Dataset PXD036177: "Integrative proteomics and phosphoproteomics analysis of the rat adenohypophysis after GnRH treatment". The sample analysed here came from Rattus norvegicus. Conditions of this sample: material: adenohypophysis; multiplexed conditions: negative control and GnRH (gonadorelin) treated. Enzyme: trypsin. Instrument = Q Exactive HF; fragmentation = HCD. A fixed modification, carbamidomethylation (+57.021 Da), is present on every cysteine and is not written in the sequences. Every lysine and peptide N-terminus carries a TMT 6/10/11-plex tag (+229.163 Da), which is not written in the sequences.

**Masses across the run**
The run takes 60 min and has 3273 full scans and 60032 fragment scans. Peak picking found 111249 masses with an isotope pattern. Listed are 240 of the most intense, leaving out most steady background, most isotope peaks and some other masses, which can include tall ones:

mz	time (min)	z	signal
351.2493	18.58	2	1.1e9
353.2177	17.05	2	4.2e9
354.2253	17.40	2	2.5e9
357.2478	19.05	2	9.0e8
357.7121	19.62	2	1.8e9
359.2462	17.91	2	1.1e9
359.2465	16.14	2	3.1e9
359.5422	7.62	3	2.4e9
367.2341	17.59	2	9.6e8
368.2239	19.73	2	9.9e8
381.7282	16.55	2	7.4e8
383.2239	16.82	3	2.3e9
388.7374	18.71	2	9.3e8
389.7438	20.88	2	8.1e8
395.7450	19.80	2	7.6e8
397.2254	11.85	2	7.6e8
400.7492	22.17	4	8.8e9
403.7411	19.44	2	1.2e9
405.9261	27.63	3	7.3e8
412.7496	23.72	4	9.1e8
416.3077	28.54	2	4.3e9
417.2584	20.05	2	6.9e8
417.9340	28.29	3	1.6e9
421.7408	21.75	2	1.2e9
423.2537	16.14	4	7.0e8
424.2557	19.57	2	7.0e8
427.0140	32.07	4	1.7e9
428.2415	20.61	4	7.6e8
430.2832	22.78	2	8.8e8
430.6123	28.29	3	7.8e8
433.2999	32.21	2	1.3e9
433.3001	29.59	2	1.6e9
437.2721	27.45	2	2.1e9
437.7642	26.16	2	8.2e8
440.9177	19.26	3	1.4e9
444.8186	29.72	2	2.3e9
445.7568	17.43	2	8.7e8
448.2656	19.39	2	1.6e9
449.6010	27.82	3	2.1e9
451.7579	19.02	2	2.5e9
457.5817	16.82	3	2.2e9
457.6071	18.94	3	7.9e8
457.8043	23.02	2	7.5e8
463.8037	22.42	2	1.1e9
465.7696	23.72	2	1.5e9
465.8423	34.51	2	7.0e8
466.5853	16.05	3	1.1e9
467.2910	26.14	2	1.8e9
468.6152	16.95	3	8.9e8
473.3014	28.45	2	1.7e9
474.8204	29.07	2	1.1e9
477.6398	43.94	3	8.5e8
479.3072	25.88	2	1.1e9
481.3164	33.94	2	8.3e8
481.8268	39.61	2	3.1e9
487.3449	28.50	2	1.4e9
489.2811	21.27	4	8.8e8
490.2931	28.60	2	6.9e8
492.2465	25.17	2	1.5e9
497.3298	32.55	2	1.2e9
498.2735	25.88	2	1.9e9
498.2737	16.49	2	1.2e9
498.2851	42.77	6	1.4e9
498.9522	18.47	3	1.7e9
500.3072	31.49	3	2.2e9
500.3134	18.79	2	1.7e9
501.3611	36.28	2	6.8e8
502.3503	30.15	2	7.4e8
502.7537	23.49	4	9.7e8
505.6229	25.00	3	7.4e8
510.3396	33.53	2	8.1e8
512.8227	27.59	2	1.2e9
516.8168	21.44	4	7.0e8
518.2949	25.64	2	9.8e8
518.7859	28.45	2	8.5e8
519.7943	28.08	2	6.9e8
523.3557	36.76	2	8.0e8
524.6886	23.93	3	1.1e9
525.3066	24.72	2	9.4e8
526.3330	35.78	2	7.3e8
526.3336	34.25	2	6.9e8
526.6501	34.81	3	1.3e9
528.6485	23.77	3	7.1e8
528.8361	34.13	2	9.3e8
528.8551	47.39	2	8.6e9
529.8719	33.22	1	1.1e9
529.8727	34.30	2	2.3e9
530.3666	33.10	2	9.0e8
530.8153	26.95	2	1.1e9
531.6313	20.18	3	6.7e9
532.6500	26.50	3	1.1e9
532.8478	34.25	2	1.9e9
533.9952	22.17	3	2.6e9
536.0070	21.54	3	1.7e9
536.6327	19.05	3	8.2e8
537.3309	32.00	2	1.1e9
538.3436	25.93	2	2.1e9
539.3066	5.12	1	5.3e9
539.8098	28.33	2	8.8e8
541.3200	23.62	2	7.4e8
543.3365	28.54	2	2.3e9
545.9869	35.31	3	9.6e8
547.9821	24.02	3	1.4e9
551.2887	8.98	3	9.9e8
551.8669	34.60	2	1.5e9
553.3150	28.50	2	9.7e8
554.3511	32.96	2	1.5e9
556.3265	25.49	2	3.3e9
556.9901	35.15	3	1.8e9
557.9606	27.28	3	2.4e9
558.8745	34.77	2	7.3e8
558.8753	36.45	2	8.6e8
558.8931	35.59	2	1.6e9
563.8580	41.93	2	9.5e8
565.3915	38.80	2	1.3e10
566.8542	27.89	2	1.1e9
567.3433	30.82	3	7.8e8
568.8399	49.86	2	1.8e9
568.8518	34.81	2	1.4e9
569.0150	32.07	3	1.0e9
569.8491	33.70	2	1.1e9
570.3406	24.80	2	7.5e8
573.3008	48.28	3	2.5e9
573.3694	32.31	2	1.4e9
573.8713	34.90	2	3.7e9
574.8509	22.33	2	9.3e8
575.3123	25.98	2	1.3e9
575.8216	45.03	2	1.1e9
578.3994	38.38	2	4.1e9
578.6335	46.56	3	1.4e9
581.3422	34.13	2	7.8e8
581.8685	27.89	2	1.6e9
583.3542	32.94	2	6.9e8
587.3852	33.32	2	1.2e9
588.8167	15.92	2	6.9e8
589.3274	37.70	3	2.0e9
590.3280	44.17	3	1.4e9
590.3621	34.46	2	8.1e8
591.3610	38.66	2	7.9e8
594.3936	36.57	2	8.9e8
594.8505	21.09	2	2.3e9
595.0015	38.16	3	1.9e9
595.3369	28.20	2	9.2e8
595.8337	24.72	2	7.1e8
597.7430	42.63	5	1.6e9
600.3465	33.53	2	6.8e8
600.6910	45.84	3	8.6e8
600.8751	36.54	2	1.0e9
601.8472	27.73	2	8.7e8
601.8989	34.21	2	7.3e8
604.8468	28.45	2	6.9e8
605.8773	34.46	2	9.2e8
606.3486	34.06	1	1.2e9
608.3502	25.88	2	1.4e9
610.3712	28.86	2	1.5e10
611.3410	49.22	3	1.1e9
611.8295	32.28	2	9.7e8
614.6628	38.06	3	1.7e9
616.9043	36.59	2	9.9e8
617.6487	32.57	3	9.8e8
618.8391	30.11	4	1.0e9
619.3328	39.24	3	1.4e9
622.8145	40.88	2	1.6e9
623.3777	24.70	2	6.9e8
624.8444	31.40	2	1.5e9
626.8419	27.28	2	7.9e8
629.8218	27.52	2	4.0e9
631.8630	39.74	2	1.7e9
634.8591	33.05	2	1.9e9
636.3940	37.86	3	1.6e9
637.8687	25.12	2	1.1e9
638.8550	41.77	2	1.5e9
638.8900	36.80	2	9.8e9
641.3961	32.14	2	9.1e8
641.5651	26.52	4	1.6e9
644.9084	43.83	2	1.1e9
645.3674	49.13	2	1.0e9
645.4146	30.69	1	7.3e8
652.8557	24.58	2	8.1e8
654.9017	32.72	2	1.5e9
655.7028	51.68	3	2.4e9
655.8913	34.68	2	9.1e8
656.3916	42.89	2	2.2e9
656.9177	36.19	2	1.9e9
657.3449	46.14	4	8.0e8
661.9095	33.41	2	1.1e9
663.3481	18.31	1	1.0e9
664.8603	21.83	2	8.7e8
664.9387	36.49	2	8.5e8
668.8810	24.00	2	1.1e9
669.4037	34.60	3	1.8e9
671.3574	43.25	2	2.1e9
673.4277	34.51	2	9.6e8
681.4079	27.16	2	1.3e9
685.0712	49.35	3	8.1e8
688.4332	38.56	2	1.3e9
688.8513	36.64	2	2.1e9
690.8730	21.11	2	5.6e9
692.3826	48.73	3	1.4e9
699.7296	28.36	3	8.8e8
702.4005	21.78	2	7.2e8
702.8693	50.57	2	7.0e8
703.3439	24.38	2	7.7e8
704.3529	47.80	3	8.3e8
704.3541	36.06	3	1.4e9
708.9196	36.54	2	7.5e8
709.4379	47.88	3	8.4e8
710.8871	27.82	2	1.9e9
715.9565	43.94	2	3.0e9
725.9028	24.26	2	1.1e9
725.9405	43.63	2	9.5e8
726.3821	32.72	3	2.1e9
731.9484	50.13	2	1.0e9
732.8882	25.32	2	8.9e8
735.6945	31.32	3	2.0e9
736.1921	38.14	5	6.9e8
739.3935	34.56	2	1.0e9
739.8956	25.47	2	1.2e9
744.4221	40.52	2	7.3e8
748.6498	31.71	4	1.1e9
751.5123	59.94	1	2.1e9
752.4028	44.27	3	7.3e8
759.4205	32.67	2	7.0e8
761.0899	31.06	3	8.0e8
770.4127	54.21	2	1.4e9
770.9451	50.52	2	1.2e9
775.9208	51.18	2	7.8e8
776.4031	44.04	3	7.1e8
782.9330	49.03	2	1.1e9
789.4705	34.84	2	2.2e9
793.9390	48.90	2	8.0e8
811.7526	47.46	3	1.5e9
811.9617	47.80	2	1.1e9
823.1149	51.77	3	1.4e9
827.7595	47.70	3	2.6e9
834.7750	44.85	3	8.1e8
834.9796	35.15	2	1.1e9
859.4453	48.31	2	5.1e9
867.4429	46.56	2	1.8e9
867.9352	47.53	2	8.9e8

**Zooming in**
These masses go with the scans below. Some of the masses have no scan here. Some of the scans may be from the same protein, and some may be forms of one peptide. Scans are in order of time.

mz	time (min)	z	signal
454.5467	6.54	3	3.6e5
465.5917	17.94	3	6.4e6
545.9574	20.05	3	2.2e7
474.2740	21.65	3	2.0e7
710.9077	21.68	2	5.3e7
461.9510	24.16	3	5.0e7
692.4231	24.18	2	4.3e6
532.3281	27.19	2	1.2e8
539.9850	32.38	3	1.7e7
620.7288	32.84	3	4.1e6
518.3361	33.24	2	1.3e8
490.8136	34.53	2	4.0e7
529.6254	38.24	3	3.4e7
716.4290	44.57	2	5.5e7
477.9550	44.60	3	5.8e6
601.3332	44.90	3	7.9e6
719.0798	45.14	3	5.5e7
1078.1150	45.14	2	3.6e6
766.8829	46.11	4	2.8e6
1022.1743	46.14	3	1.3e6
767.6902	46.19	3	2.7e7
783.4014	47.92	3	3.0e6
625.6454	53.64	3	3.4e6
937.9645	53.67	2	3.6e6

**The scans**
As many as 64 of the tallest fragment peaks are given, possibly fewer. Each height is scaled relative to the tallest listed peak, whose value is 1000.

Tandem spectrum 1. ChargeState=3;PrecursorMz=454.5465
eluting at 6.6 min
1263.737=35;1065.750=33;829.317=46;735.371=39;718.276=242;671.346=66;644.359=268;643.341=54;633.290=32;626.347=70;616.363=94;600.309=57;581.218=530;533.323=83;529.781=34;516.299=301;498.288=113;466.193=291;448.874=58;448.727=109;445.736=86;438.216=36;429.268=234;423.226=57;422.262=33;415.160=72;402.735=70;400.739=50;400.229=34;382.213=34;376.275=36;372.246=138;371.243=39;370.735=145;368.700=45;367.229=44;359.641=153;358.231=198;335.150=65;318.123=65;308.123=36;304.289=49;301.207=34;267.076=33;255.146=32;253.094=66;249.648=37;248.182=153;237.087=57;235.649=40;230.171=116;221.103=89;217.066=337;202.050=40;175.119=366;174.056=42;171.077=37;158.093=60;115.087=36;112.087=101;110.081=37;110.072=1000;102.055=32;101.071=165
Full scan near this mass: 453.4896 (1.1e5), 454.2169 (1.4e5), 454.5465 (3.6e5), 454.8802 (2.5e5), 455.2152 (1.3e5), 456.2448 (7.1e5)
Peak annotations: y1+ +R 175.119, y2+ +C 335.150, y3+ +M 466.193, y4+ +D 581.218, y5+ +H 718.276, y5++ 359.641, b1+ +Q 358.231, b2+ +A 429.268, b3+ +S 516.299, b4+ +Q 644.359, b6++ +HD 448.727, y1-NH3+ 158.093, y2-NH3+ 318.123, y6-NH3+ 829.317, y6-NH3++ 415.160, b3-H2O+ 498.288, b4-H2O+ 626.347, a4+ 616.363, precursor-NH3+++ 448.874, internal-HD 253.094, immonium Q 101.071, immonium H 110.072, immonium R-NH3 112.087, cleaved tag 230.171
Possible identities:
1. QASQHDMCR, probability 0.99
Source protein: Histone deacetylase 3 (Hdac3, Q6P6W3)

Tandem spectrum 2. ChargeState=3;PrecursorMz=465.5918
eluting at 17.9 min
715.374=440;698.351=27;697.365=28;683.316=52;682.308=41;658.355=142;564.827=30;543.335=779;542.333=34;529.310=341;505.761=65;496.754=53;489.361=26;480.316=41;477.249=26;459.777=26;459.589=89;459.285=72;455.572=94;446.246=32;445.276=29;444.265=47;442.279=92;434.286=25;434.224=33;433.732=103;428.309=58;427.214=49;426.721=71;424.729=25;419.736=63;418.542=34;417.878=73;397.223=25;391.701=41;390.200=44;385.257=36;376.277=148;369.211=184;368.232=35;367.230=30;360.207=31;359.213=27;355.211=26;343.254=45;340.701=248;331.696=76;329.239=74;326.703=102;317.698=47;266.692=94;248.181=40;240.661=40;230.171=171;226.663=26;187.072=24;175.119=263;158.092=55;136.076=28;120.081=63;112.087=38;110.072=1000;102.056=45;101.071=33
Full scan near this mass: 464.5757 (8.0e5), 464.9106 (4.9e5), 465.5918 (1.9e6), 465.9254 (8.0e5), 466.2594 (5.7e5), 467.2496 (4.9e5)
Peak annotations: y1+ +R 175.119, y3+ +PL 385.257, y4+ +G 442.279, y5+ +S 529.310, y6+ +E 658.355, y7+ +G 715.374, y8++ +H 426.721, b1+ +V 329.239, b2+ +V 428.309, b3+ +D 543.335, b4++ +H 340.701, b5++ +G 369.211, b6++ +E 433.732, b7++ +S 477.249, b8++ +G 505.761, y1-NH3+ 158.092, y3-NH3+ 368.232, y7-H2O+ 697.365, y7-NH3+ 698.351, b4-H2O++ 331.696, b5-H2O++ 360.207, b6-H2O++ 424.729, b8-H2O++ 496.754, precursor-H2O+++ 459.589, internal-GE 187.072, immonium E 102.056, immonium H 110.072, immonium R-NH3 112.087, cleaved tag 230.171
Possible identities:
1. VVDHGESGPLR, probability 0.99
Source protein: SEC24 homolog C, COPII coat complex component (Sec24c, A0A0G2K626)

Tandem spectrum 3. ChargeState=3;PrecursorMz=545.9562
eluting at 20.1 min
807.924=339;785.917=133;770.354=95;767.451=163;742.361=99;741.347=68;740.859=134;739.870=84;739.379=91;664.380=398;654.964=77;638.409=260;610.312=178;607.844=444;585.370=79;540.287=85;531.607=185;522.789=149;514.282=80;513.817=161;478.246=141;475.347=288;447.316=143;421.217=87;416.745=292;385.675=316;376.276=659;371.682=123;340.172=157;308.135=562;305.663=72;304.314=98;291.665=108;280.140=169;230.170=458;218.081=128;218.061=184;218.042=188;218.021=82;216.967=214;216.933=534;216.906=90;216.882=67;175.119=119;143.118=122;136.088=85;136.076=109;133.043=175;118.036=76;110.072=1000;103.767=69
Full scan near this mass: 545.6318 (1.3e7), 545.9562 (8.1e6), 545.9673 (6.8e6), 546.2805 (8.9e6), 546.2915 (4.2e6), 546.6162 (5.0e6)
Peak annotations: y1+ +K 376.276, y2+ +V 475.347, y3+ +Y 638.409, y4+ +E 767.451, b4+ 610.312, b4++ 305.663, b5+ +C 770.354, b5++ 385.675, precursor-NH3+++ 540.287, immonium H 110.072, immonium C(cam) 133.043, immonium Y 136.076, cleaved tag 230.170
Possible identities:
1. GHGECVEYVK, probability 0.98
Source protein: Histone deacetylase 3 (Hdac3, Q6P6W3)

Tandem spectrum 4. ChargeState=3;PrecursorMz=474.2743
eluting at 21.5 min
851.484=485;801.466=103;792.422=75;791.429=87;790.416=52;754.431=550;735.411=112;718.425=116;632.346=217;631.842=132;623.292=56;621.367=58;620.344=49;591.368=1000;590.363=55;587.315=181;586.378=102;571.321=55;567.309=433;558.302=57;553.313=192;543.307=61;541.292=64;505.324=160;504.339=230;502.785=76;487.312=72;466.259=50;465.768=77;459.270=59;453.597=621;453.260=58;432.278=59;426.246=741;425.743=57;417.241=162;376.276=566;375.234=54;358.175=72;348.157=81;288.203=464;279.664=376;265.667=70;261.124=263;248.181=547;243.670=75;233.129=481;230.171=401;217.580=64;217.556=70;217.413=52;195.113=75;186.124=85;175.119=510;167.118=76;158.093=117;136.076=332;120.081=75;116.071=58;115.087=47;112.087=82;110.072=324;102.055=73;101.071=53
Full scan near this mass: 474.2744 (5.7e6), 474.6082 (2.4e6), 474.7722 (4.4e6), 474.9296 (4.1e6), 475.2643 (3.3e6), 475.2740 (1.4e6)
Peak annotations: y1+ +K 376.276, y2+ +E 505.324, y3+ +D 620.344, b4+ 586.378, b7+ +AGS 801.466, y2-H2O+ 487.312, immonium E 102.055, cleaved tag 230.171
Possible identities:
1. VVGTAGSDEK, probability 0.90
Source protein: Prostaglandin reductase 1 (Ptgr1, P97584)

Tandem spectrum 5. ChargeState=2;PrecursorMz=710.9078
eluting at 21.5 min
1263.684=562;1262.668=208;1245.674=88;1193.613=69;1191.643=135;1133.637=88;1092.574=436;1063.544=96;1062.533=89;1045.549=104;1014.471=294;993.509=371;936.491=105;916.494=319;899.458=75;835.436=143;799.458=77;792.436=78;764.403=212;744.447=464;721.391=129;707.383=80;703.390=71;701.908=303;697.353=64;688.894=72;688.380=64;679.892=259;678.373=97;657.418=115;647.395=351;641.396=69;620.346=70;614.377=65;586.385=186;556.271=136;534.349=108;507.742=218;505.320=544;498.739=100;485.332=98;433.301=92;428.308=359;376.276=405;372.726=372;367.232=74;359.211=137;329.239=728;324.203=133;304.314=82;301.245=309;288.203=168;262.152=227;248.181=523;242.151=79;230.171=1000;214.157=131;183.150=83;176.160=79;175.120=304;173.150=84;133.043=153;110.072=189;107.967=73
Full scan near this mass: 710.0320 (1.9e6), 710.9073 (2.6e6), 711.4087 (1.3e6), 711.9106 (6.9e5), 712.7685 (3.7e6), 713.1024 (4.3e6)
The same neutral mass as scan 4, at another charge and at about the same time. The peaks in common include that scan's b4+, y1+, y2+ and y3+.
Peak annotations: y1+ +K 376.276, y2+ +E 505.320, y3+ +D 620.346, y4+ +S 707.383, y5+ +G 764.403, y6+ +A 835.436, y7+ +T 936.491, y8+ +G 993.509, y9+ +V 1092.574, b1+ +V 329.239, b2+ +V 428.308, b3+ +G 485.332, b4+ +T 586.385, b5+ +A 657.418, b8+ +GSD 916.494, b9+ +E 1045.549, a1+ 301.245, precursor-H2O++ 701.908, cleaved tag 230.171
Possible identities:
1. VVGTAGSDEK, probability 0.99
Source protein: Prostaglandin reductase 1 (Ptgr1, P97584)

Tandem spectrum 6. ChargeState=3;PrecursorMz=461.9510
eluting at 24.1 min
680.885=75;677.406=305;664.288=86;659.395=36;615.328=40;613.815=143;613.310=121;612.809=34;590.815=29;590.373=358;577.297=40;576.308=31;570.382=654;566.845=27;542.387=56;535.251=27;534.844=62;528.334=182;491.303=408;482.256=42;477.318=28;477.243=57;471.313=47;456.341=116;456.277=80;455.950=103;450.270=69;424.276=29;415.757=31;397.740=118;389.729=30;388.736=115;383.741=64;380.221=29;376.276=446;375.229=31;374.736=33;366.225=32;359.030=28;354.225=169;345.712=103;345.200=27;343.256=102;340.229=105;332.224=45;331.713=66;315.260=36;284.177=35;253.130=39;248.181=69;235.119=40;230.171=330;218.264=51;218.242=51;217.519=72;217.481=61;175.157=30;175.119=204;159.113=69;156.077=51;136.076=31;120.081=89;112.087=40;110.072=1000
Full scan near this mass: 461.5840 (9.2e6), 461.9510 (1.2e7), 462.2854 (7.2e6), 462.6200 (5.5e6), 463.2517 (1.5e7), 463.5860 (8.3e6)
Peak annotations: y1+ +K 376.276, y2+ +D 491.303, y3+ +V 590.373, y4+ +S 677.406, b1+ +I 343.256, b2+ +L 456.341, b3+ +N 570.382, b4++ +H 354.225, b5++ +S 397.740, y4-H2O+ 659.395, b4-NH3++ 345.712, b5-H2O++ 388.736, a1+ 315.260, a3+ 542.387, precursor-H2O+++ 455.950, precursor-NH3+++ 456.277, immonium H 110.072, cleaved tag 230.171
Possible identities:
1. ILNHSVDK, probability 0.99
Source protein: Chromodomain-helicase-DNA-binding protein 4 (Chd4, E9PU01)

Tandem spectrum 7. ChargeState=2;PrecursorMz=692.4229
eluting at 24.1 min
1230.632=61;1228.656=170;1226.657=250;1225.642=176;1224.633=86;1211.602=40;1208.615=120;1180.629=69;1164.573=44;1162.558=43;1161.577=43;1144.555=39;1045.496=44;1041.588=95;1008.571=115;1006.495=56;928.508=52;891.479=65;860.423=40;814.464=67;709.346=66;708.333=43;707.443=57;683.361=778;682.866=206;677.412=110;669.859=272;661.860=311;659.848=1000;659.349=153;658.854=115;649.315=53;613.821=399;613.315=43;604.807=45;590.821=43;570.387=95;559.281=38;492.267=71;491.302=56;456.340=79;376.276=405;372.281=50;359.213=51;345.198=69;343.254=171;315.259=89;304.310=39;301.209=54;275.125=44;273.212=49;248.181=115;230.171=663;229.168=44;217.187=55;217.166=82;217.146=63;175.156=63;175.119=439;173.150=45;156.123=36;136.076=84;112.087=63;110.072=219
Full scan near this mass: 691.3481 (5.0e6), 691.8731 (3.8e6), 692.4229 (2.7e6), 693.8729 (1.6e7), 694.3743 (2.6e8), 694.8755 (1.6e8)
Same neutral mass as scan 6, in a different charge state and at about the same time. Shared peaks include scan 6's b1+, b2+, b3+, y1+, y2+ and y4+.
Peak annotations: y1+ +K 376.276, y2+ +D 491.302, y4+ +SV 677.412, y5+ +H 814.464, y6+ +N 928.508, y7+ +L 1041.588, b1+ +I 343.254, b2+ +L 456.340, b3+ +N 570.387, b4+ +H 707.443, b7+ +SVD 1008.571, a1+ 315.259, immonium H 110.072, cleaved tag 230.171
Possible identities:
1. ILNHSVDK, probability 0.99
Source protein: Chromodomain-helicase-DNA-binding protein 4 (Chd4, E9PU01)

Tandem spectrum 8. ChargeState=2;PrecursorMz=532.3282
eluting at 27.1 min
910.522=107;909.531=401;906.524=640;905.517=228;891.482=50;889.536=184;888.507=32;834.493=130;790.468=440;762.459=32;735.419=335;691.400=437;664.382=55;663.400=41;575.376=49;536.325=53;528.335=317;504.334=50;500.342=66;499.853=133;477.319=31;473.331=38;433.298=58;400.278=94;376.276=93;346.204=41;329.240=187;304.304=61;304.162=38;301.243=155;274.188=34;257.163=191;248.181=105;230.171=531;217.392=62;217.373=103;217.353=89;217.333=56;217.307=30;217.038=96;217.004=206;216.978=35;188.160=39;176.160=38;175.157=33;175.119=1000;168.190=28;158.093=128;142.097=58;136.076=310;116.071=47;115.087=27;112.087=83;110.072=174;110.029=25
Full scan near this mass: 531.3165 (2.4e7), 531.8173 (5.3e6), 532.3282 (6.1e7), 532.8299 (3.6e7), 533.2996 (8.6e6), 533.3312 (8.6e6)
Peak annotations: y1+ +R 175.119, y2+ +V 274.188, y4+ +YV 536.325, y5+ +Q 664.382, y6+ +A 735.419, b1+ +V 329.240, b2+ +A 400.278, b3+ +Q 528.335, b4+ +Y 691.400, b5+ +V 790.468, b6+ +V 889.536, y1-NH3+ 158.093, y2-NH3+ 257.163, a1+ 301.243, a3+ 500.342, a4+ 663.400, immonium R-NH3 112.087, immonium Y 136.076, cleaved tag 230.171
Possible identities:
1. VAQYVVR, probability 0.99
Source protein: Chromodomain-helicase-DNA-binding protein 4 (Chd4, E9PU01)

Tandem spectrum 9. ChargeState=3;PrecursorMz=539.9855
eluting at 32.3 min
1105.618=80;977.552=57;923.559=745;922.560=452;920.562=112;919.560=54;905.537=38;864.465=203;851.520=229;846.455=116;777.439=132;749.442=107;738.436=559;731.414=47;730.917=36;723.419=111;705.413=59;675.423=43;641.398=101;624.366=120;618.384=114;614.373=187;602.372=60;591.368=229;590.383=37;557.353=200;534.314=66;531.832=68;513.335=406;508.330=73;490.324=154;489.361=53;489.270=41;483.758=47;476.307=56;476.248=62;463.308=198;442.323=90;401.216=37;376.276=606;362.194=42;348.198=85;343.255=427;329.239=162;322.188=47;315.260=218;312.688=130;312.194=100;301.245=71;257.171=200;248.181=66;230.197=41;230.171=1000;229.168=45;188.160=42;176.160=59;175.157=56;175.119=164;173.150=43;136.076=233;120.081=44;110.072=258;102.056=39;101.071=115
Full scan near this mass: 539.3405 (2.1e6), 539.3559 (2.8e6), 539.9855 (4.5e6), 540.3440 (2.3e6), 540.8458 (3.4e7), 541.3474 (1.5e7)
Peak annotations: y1+ +K 376.276, y2+ +H 513.335, y2++ 257.171, y3+ +Q 641.398, b1+ +V 329.239, b2+ +L 442.323, b3+ +N[Deamidated] 557.353, b4+ +G 614.373, b5+ +Y 777.439, b6+ +S 864.465, b7+ +L 977.552, b8+ +Q 1105.618, y3-NH3+ 624.366, y3-NH3++ 312.688, b6-H2O+ 846.455, a1+ 301.245, a5+ 749.442, precursor-NH3+++ 534.314, immonium Q 101.071, immonium H 110.072, immonium Y 136.076, cleaved tag 230.171
Possible identities:
1. VLN[Deamidated]GYSLQHK, probability 0.99
Source protein: Chromodomain-helicase-DNA-binding protein 4 (Chd4, E9PU01)

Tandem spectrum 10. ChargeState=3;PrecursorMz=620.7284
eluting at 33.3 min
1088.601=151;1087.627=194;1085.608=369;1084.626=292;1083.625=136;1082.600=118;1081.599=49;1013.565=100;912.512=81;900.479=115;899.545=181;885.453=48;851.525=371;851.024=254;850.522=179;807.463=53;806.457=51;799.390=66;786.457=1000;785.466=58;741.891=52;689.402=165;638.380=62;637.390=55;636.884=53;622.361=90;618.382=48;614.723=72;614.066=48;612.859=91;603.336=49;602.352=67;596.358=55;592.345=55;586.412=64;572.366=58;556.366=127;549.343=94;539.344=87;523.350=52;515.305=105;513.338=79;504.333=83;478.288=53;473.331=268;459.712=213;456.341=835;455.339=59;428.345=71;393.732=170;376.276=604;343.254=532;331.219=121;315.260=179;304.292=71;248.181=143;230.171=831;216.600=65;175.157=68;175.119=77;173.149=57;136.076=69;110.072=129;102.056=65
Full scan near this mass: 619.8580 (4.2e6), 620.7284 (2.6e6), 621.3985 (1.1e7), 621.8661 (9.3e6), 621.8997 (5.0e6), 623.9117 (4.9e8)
Peak annotations: y1+ +K 376.276, y2+ +Q 504.333, y4+ +AN 689.402, y5+ +P 786.457, y5++ 393.732, y6++ +K 572.366, b1+ +L 343.254, b3+ +FQ 618.382, a1+ 315.260, precursor-H2O+++ 614.723, cleaved tag 230.171
Possible identities:
1. LFQVKPANQK, probability 0.99
Source protein: Meiosis specific with coiled-coil domain (Meioc, D4A1P7)

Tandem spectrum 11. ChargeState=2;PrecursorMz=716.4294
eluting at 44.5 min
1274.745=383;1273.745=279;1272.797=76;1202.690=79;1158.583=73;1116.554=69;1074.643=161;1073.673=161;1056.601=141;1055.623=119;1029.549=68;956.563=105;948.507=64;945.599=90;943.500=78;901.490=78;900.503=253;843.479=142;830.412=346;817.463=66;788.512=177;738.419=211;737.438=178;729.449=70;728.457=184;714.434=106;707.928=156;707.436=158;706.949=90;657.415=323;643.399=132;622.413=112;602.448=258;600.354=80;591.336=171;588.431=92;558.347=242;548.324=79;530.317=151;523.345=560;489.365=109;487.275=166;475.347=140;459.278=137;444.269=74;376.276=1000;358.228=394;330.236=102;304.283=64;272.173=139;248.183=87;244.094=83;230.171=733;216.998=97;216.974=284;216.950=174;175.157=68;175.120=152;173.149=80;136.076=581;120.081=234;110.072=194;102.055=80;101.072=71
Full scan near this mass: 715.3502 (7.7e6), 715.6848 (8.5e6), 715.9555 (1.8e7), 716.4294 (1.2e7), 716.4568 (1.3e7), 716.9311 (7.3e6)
Peak annotations: y1+ +K 376.276, y2+ +L 489.365, y3+ +I 602.448, y6+ +LDD 945.599, y7+ +E 1074.643, b1+ +Q 358.228, b2+ +E 487.275, b3+ +L 600.354, b5+ +DD 830.412, b6+ +I 943.500, y7-H2O+ 1056.601, a1+ 330.236, a2+ 459.278, precursor-H2O++ 707.436, precursor-NH3++ 707.928, immonium Q 101.072, immonium E 102.055, cleaved tag 230.171
Possible identities:
1. QELDDILK, probability 0.99
Source protein: Chromodomain-helicase-DNA-binding protein 4 (Chd4, E9PU01)
Likely co-fragmented peptide: QTALAELVK/2 at m/z 715.95, with y2+ 475.347, b3+ 530.317, y3+ 588.431, b4+ 643.399, b5+ 714.434, y5+ 788.512, b6+ 843.479, b7+ 956.563

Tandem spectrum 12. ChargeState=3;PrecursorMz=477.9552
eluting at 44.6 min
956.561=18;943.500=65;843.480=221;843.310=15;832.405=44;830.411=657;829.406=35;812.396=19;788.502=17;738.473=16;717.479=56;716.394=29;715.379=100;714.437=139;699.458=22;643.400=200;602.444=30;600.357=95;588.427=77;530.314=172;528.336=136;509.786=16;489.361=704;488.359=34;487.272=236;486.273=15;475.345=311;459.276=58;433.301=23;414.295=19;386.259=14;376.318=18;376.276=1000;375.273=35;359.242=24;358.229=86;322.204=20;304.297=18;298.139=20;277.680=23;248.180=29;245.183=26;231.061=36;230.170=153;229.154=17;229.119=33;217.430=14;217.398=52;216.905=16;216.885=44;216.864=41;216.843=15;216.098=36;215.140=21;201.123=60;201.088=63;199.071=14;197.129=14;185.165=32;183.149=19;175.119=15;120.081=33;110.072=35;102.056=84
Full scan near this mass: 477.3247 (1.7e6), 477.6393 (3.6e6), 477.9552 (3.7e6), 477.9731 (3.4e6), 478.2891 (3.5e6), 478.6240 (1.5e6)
Same neutral mass as scan 11, in a different charge state and at about the same time. Shared peaks include scan 11's b1+, b2+, b3+, b5+, b6+, y1+, y2+ and y3+.
Peak annotations: y1+ +K 376.276, y2+ +L 489.361, y2++ 245.183, y3+ +I 602.444, y4+ +D 717.479, y4++ 359.242, b1+ +Q 358.229, b2+ +E 487.272, b3+ +L 600.357, b4+ +D 715.379, b5+ +D 830.411, b6+ +I 943.500, y4-H2O+ 699.458, b5-H2O+ 812.396, a2+ 459.276, internal-LD-CO 201.123, internal-LD 229.119, internal-DD 231.061, immonium E 102.056, cleaved tag 230.170
Possible identities:
1. QELDDILK, probability 0.99
Source protein: Chromodomain-helicase-DNA-binding protein 4 (Chd4, E9PU01)
Likely co-fragmented peptide: QTALAELVK/3 at m/z 477.64, with y2+ 475.345, b3+ 530.314, y3+ 588.427, b4+ 643.400, b5+ 714.437, b6+ 843.480, b7+ 956.561

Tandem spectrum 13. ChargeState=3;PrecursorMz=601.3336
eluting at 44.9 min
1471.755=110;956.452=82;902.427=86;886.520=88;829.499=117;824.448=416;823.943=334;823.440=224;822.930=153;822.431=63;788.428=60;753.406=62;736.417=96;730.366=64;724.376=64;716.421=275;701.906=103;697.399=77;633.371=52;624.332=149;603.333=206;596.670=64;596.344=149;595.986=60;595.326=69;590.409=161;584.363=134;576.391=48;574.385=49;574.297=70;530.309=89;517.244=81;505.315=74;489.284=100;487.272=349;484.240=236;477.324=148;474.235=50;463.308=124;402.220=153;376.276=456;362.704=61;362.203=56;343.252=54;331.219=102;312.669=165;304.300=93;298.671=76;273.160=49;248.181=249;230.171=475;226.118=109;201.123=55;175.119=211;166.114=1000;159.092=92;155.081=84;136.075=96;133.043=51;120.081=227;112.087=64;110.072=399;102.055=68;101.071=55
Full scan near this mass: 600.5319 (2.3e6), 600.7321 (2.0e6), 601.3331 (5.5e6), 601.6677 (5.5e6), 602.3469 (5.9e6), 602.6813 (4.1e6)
Peak annotations: y1+ +R 175.119, y2+ +R 331.219, y2++ 166.114, y4++ +VD 273.160, y12++ 730.366, b1+ +I 343.252, b3+ +ME 603.333, b4+ +L 716.421, b5+ +L 829.499, b6+ +G 886.520, b11+ 1471.755, y8-NH3+ 956.452, precursor-H2O+++ 595.326, immonium Q 101.071, immonium E 102.055, immonium R-NH3 112.087, cleaved tag 230.171
Possible identities:
1. IMELLGQNEVDRR, probability 0.99
Source protein: Uridine-cytidine kinase (Uck1, F7EXY3)

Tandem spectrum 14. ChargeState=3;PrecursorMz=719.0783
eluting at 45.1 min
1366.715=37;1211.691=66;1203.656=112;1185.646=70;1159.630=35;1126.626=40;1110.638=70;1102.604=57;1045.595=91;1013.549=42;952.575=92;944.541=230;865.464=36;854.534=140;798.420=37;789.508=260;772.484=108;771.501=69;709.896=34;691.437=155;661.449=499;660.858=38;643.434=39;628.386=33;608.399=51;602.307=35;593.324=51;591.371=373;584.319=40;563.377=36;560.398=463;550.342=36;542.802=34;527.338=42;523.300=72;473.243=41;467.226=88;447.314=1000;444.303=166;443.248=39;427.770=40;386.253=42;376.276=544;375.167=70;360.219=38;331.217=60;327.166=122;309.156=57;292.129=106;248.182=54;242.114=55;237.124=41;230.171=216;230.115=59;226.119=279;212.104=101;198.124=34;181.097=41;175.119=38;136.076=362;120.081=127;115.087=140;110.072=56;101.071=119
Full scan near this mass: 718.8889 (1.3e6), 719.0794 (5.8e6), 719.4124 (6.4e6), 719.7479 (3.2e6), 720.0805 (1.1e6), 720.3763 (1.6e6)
Peak annotations: y1+ +K 376.276, y2+ +A 447.314, y3+ +L 560.398, y4+ +T 661.449, y5+ +Q 789.508, y6+ +Y 952.575, y8+ +GT 1110.638, y9+ +T 1211.691, b1+ +T 331.217, b2+ +L 444.303, b3+ +F 591.371, b6+ +QPQ 944.541, b7+ +T 1045.595, b8+ +G 1102.604, b9+ +T 1203.656, b10+ +Y 1366.715, y4-H2O+ 643.434, y5-H2O+ 771.501, y5-NH3+ 772.484, y5-H2O++ 386.253, y11-H2O++ 709.896, b9-H2O+ 1185.646, a3+ 563.377, internal-QP-CO 198.124, internal-QT-H2O 212.104, internal-QP 226.119, internal-QT 230.115, internal-YQ 292.129, internal-PQT-H2O 309.156, internal-PQT 327.166, immonium Q 101.071, immonium F 120.081, immonium Y 136.076, cleaved tag 230.171
Possible identities:
1. TLFQPQTGTYQTLAK, probability 0.99
Source protein: SEC24 homolog C, COPII coat complex component (Sec24c, A0A0G2K626)

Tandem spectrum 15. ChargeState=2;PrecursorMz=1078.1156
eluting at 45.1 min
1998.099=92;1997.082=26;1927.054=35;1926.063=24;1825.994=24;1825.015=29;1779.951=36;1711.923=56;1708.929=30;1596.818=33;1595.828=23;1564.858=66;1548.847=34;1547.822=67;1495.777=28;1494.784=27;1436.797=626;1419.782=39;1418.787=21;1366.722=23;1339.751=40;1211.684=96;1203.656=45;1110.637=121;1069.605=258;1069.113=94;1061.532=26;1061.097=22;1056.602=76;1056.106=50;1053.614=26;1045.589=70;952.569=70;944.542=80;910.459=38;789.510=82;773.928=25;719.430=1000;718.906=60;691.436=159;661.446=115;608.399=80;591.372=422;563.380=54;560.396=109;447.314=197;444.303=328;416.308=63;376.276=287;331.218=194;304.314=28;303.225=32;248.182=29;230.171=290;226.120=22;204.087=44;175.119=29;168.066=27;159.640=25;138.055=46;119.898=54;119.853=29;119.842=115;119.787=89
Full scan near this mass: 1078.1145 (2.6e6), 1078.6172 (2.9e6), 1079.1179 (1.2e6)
The same neutral mass as scan 14, in a different charge state and at about the same time. Recurring here: that scan's y1+, y2+, y3+, y4+, y5+, y6+, y8+ and y9+.
Peak annotations: y1+ +K 376.276, y2+ +A 447.314, y3+ +L 560.396, y4+ +T 661.446, y5+ +Q 789.510, y6+ +Y 952.569, y7+ +T 1053.614, y8+ +G 1110.637, y9+ +T 1211.684, y10+ +Q 1339.751, y11+ +P 1436.797, y11++ 718.906, y12+ +Q 1564.858, y13+ +F 1711.923, y14+ +L 1825.015, b1+ +T 331.218, b2+ +L 444.303, b3+ +F 591.372, b4+ +Q 719.430, b6+ +PQ 944.542, b7+ +T 1045.589, b9+ +GT 1203.656, b10+ +Y 1366.722, b11+ +Q 1494.784, b12+ +T 1595.828, b13+ +L 1708.929, b14+ +A 1779.951, y11-H2O+ 1418.787, y11-NH3+ 1419.782, y12-NH3+ 1547.822, y12-H2O++ 773.928, a1+ 303.225, a2+ 416.308, a3+ 563.380, a4+ 691.436, precursor-H2O++ 1069.113, precursor-NH3++ 1069.605, internal-QP 226.120, cleaved tag 230.171, b11+ iso1 1495.777, b12+ iso1 1596.818
Possible identities:
1. TLFQPQTGTYQTLAK, probability 0.99
Source protein: SEC24 homolog C, COPII coat complex component (Sec24c, A0A0G2K626)

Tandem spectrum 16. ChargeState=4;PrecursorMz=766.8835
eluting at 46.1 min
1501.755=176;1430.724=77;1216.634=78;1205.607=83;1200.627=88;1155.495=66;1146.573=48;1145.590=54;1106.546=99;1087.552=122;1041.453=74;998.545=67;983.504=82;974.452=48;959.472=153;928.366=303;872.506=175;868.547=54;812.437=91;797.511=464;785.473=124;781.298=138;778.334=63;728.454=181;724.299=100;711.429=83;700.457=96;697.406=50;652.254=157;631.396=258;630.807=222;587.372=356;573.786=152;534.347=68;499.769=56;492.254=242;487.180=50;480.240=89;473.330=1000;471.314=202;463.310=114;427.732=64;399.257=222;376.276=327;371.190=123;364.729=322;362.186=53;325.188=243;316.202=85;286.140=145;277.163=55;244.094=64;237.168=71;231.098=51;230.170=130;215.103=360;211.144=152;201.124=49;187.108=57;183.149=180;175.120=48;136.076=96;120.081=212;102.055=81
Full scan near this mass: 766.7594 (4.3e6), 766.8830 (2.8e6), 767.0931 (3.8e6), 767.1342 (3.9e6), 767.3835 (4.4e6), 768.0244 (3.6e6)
Peak annotations: y1+ +K 376.276, y2+ +S 463.310, y3+ +A 534.347, y4+ +P 631.396, y4++ 316.202, y5+ +P 728.454, y5++ 364.729, y6+ +G 785.473, y7+ +S 872.506, b2+ +IQ 471.314, b4+ +PE 697.406, b5+ +D 812.437, b6+ +M[Oxidation] 959.472, b7+ +F 1106.546, b8+ +V 1205.607, y5-NH3+ 711.429, internal-NEQD 487.180, immonium E 102.055, immonium F 120.081, cleaved tag 230.170
Possible identities:
1. IQPEDM[Oxidation]FVCDINEQDISGPPASK, probability 0.99
Source protein: Methylthioribulose-1-phosphate dehydratase (Apip, D3ZUI1)

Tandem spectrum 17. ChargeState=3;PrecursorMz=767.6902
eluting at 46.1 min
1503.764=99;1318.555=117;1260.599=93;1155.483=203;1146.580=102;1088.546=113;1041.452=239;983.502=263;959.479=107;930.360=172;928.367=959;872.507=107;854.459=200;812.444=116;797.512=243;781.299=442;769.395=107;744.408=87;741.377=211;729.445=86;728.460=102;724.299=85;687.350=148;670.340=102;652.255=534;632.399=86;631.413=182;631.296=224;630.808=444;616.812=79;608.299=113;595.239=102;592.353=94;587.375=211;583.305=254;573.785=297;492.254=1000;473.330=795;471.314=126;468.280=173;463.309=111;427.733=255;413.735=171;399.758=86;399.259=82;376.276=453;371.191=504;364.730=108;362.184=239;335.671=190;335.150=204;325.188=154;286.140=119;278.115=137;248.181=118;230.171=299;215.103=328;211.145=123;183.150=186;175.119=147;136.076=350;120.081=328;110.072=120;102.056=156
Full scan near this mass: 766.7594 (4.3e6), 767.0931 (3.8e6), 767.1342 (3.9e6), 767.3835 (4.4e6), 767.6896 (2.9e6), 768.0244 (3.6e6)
Peak annotations: y1+ +R 175.119, y2+ +C 335.150, y4+ +ME 595.239, y5+ +G 652.255, y6+ +E 781.299, y7+ +F 928.367, y8+ +I 1041.452, y10+ +YN 1318.555, y11++ +E 724.299, b2+ +TH 468.280, b3+ +N[Deamidated] 583.305, b4+ +S 670.340, b4++ 335.671, b5+ +A 741.377, b5++ 371.191, b6+ +L 854.459, b6++ 427.733, b7+ +E 983.502, b7++ 492.254, b8++ +Y 573.785, b9+ +N 1260.599, b9++ 630.808, b10++ +I 687.350, b5-H2O++ 362.184, internal-YN 278.115, immonium E 102.056, immonium H 110.072, immonium F 120.081, immonium Y 136.076, cleaved tag 230.171
Possible identities:
1. THN[Deamidated]SALEYNIFEGMECR, probability 0.99
Source protein: Dihydropyrimidinase-related protein 2 (Dpysl2, P47942)

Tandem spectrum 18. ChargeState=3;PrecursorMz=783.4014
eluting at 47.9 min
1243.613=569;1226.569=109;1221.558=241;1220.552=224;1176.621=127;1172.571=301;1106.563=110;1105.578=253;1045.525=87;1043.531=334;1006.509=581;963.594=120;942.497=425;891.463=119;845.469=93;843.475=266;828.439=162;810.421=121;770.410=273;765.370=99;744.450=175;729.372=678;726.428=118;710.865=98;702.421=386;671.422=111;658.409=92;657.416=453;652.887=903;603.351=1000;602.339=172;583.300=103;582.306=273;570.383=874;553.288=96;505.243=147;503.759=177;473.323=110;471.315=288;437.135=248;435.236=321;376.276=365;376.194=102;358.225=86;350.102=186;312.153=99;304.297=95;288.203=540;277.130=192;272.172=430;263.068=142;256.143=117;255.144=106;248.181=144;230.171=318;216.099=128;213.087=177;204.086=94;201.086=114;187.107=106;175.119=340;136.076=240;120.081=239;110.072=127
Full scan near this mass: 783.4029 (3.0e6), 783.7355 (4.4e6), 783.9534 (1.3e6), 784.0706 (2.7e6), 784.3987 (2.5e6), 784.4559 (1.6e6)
Peak annotations: y1+ +R 175.119, y2+ +P 272.172, y3+ +Y 435.236, y4+ +F 582.306, y5+ +F 729.372, y6+ +V 828.439, y7+ +N 942.497, y8+ +T 1043.531, y9+ +E 1172.571, y10+ +A 1243.613, b1+ +Q 358.225, b2+ +L 471.315, b3+ +V 570.383, b4+ +S 657.416, b5+ +S 744.450, b7+ +M[Oxidation]D 1006.509, b8+ +V 1105.578, b9+ +A 1176.621, y2-NH3+ 255.144, b5-H2O+ 726.428, internal-VS 187.107, internal-AE 201.086, internal-TN 216.099, internal-M[Oxidation]D 263.068, internal-SM[Oxidation]D 350.102, internal-SSM[Oxidation]D 437.135, immonium F 120.081, immonium Y 136.076, cleaved tag 230.171
Possible identities:
1. QLVSSM[Oxidation]DVAETNVFFYPR, probability 0.99
Source protein: SEC24 homolog C, COPII coat complex component (Sec24c, A0A0G2K626)

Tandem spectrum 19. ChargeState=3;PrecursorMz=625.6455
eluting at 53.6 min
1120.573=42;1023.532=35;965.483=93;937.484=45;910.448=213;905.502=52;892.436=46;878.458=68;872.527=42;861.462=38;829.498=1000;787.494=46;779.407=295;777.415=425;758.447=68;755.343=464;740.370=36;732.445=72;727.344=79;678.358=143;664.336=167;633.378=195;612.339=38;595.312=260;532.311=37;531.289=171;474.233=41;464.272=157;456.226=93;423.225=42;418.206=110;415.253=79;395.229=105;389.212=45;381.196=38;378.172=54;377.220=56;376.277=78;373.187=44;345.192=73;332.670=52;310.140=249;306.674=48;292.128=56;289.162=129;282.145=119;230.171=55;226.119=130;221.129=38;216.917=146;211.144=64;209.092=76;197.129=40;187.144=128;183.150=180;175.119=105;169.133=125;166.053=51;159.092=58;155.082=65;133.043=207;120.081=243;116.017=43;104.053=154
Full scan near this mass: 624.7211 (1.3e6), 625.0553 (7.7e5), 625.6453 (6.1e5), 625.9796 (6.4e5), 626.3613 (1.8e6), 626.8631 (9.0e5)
Peak annotations: y1+ +R 175.119, y3+ +GG 289.162, y4+ +E 418.206, y5+ +I 531.289, y6+ +F 678.358, y7+ +T 779.407, y8+ +M 910.448, y9+ +L 1023.532, b2+ +AY 464.272, b3+ +M 595.312, b4+ +C 755.343, b6+ +PL 965.483, y8-H2O+ 892.436, a4+ 727.344, a6+ 937.484, immonium M 104.053, immonium F 120.081, immonium C(cam) 133.043, cleaved tag 230.171
Possible identities:
1. AYMCPLMTFIEGGR, probability 0.99
Source protein: SEC24 homolog C, COPII coat complex component (Sec24c, A0A0G2K626)

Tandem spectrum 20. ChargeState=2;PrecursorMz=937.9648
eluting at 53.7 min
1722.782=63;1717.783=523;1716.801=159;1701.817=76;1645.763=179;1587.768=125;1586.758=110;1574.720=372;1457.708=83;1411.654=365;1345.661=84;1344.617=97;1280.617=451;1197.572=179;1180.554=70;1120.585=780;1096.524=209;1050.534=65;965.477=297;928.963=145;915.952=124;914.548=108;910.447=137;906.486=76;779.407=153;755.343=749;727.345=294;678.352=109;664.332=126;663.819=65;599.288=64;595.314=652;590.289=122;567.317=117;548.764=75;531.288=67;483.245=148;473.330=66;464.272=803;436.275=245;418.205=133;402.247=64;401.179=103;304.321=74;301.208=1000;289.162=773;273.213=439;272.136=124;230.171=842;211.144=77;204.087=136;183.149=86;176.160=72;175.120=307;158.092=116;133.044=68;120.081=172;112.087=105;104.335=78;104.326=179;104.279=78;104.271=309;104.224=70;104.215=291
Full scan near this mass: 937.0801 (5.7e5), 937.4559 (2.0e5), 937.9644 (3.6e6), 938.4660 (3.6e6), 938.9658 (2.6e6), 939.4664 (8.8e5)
The same neutral mass as scan 19, in a different charge state and at about the same time. Shared peaks include scan 19's b6+, y1+, y3+, y4+, y5+, y6+, y7+ and y8+.
Peak annotations: y1+ +R 175.120, y3+ +GG 289.162, y4+ +E 418.205, y5+ +I 531.288, y6+ +F 678.352, y7+ +T 779.407, y8+ +M 910.447, y10+ +PL 1120.585, y11+ +C 1280.617, y12+ +M 1411.654, y13+ +Y 1574.720, b1+ +A 301.208, b2+ +Y 464.272, b3+ +M 595.314, b4+ +C 755.343, b6+ +PL 965.477, b7+ +M 1096.524, b8+ +T 1197.572, b9+ +F 1344.617, b10+ +I 1457.708, b11+ +E 1586.758, y1-NH3+ 158.092, y3-NH3+ 272.136, y4-NH3+ 401.179, a1+ 273.213, a2+ 436.275, a3+ 567.317, a4+ 727.345, precursor-H2O++ 928.963, internal-PL-CO 183.149, internal-PL 211.144, immonium R-NH3 112.087, immonium F 120.081, immonium C(cam) 133.044, cleaved tag 230.171, b11+ iso1 1587.768
Possible identities:
1. AYMCPLMTFIEGGR, probability 0.99
Source protein: SEC24 homolog C, COPII coat complex component (Sec24c, A0A0G2K626)

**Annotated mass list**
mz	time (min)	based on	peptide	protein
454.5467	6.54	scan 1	QASQHDMCR	Hdac3
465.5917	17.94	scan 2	VVDHGESGPLR	Sec24c
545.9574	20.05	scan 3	GHGECVEYVK	Hdac3
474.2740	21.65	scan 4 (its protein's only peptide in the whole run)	VVGTAGSDEK	Ptgr1 (rests on one peptide)
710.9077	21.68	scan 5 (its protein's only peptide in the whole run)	VVGTAGSDEK	Ptgr1 (rests on one peptide)
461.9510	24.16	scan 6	ILNHSVDK	Chd4
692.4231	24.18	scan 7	ILNHSVDK	Chd4
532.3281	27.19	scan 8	VAQYVVR	Chd4
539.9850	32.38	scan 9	VLN[Deamidated]GYSLQHK	Chd4
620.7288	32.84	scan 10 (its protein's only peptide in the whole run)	LFQVKPANQK	Meioc (rests on one peptide)
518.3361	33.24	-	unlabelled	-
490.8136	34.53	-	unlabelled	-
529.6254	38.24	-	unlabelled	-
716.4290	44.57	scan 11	QELDDILK	Chd4
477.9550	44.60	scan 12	QELDDILK	Chd4
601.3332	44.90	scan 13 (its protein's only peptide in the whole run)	IMELLGQNEVDRR	Uck1 (rests on one peptide)
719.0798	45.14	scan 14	TLFQPQTGTYQTLAK	Sec24c
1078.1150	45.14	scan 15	TLFQPQTGTYQTLAK	Sec24c
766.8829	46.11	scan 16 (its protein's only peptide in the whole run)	IQPEDM[Oxidation]FVCDINEQDISGPPASK	Apip (rests on one peptide)
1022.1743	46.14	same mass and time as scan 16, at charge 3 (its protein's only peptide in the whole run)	IQPEDM[Oxidation]FVCDINEQDISGPPASK	Apip (rests on one peptide)
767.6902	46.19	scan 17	THN[Deamidated]SALEYNIFEGMECR	Dpysl2
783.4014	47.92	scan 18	QLVSSM[Oxidation]DVAETNVFFYPR	Sec24c
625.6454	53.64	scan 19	AYMCPLMTFIEGGR	Sec24c
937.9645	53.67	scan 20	AYMCPLMTFIEGGR	Sec24c

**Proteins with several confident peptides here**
- Scans 1 and 3: 2 peptides of Histone deacetylase 3 (Hdac3, Q6P6W3). These scans cover residues 52-60 and 275-284 of its 428 residues.
- Scans 2, 14, 15, 18, 19 and 20: 4 peptides of SEC24 homolog C, COPII coat complex component (Sec24c, A0A0G2K626). These scans cover residues 438-448, 454-467, 695-709 and 957-974 of its 1118 residues.
- Scans 6, 7, 8, 9, 11 and 12: 4 peptides of Chromodomain-helicase-DNA-binding protein 4 (Chd4, E9PU01). These scans cover residues 627-634, 888-897, 1213-1220 and 1282-1288 of its 1928 residues.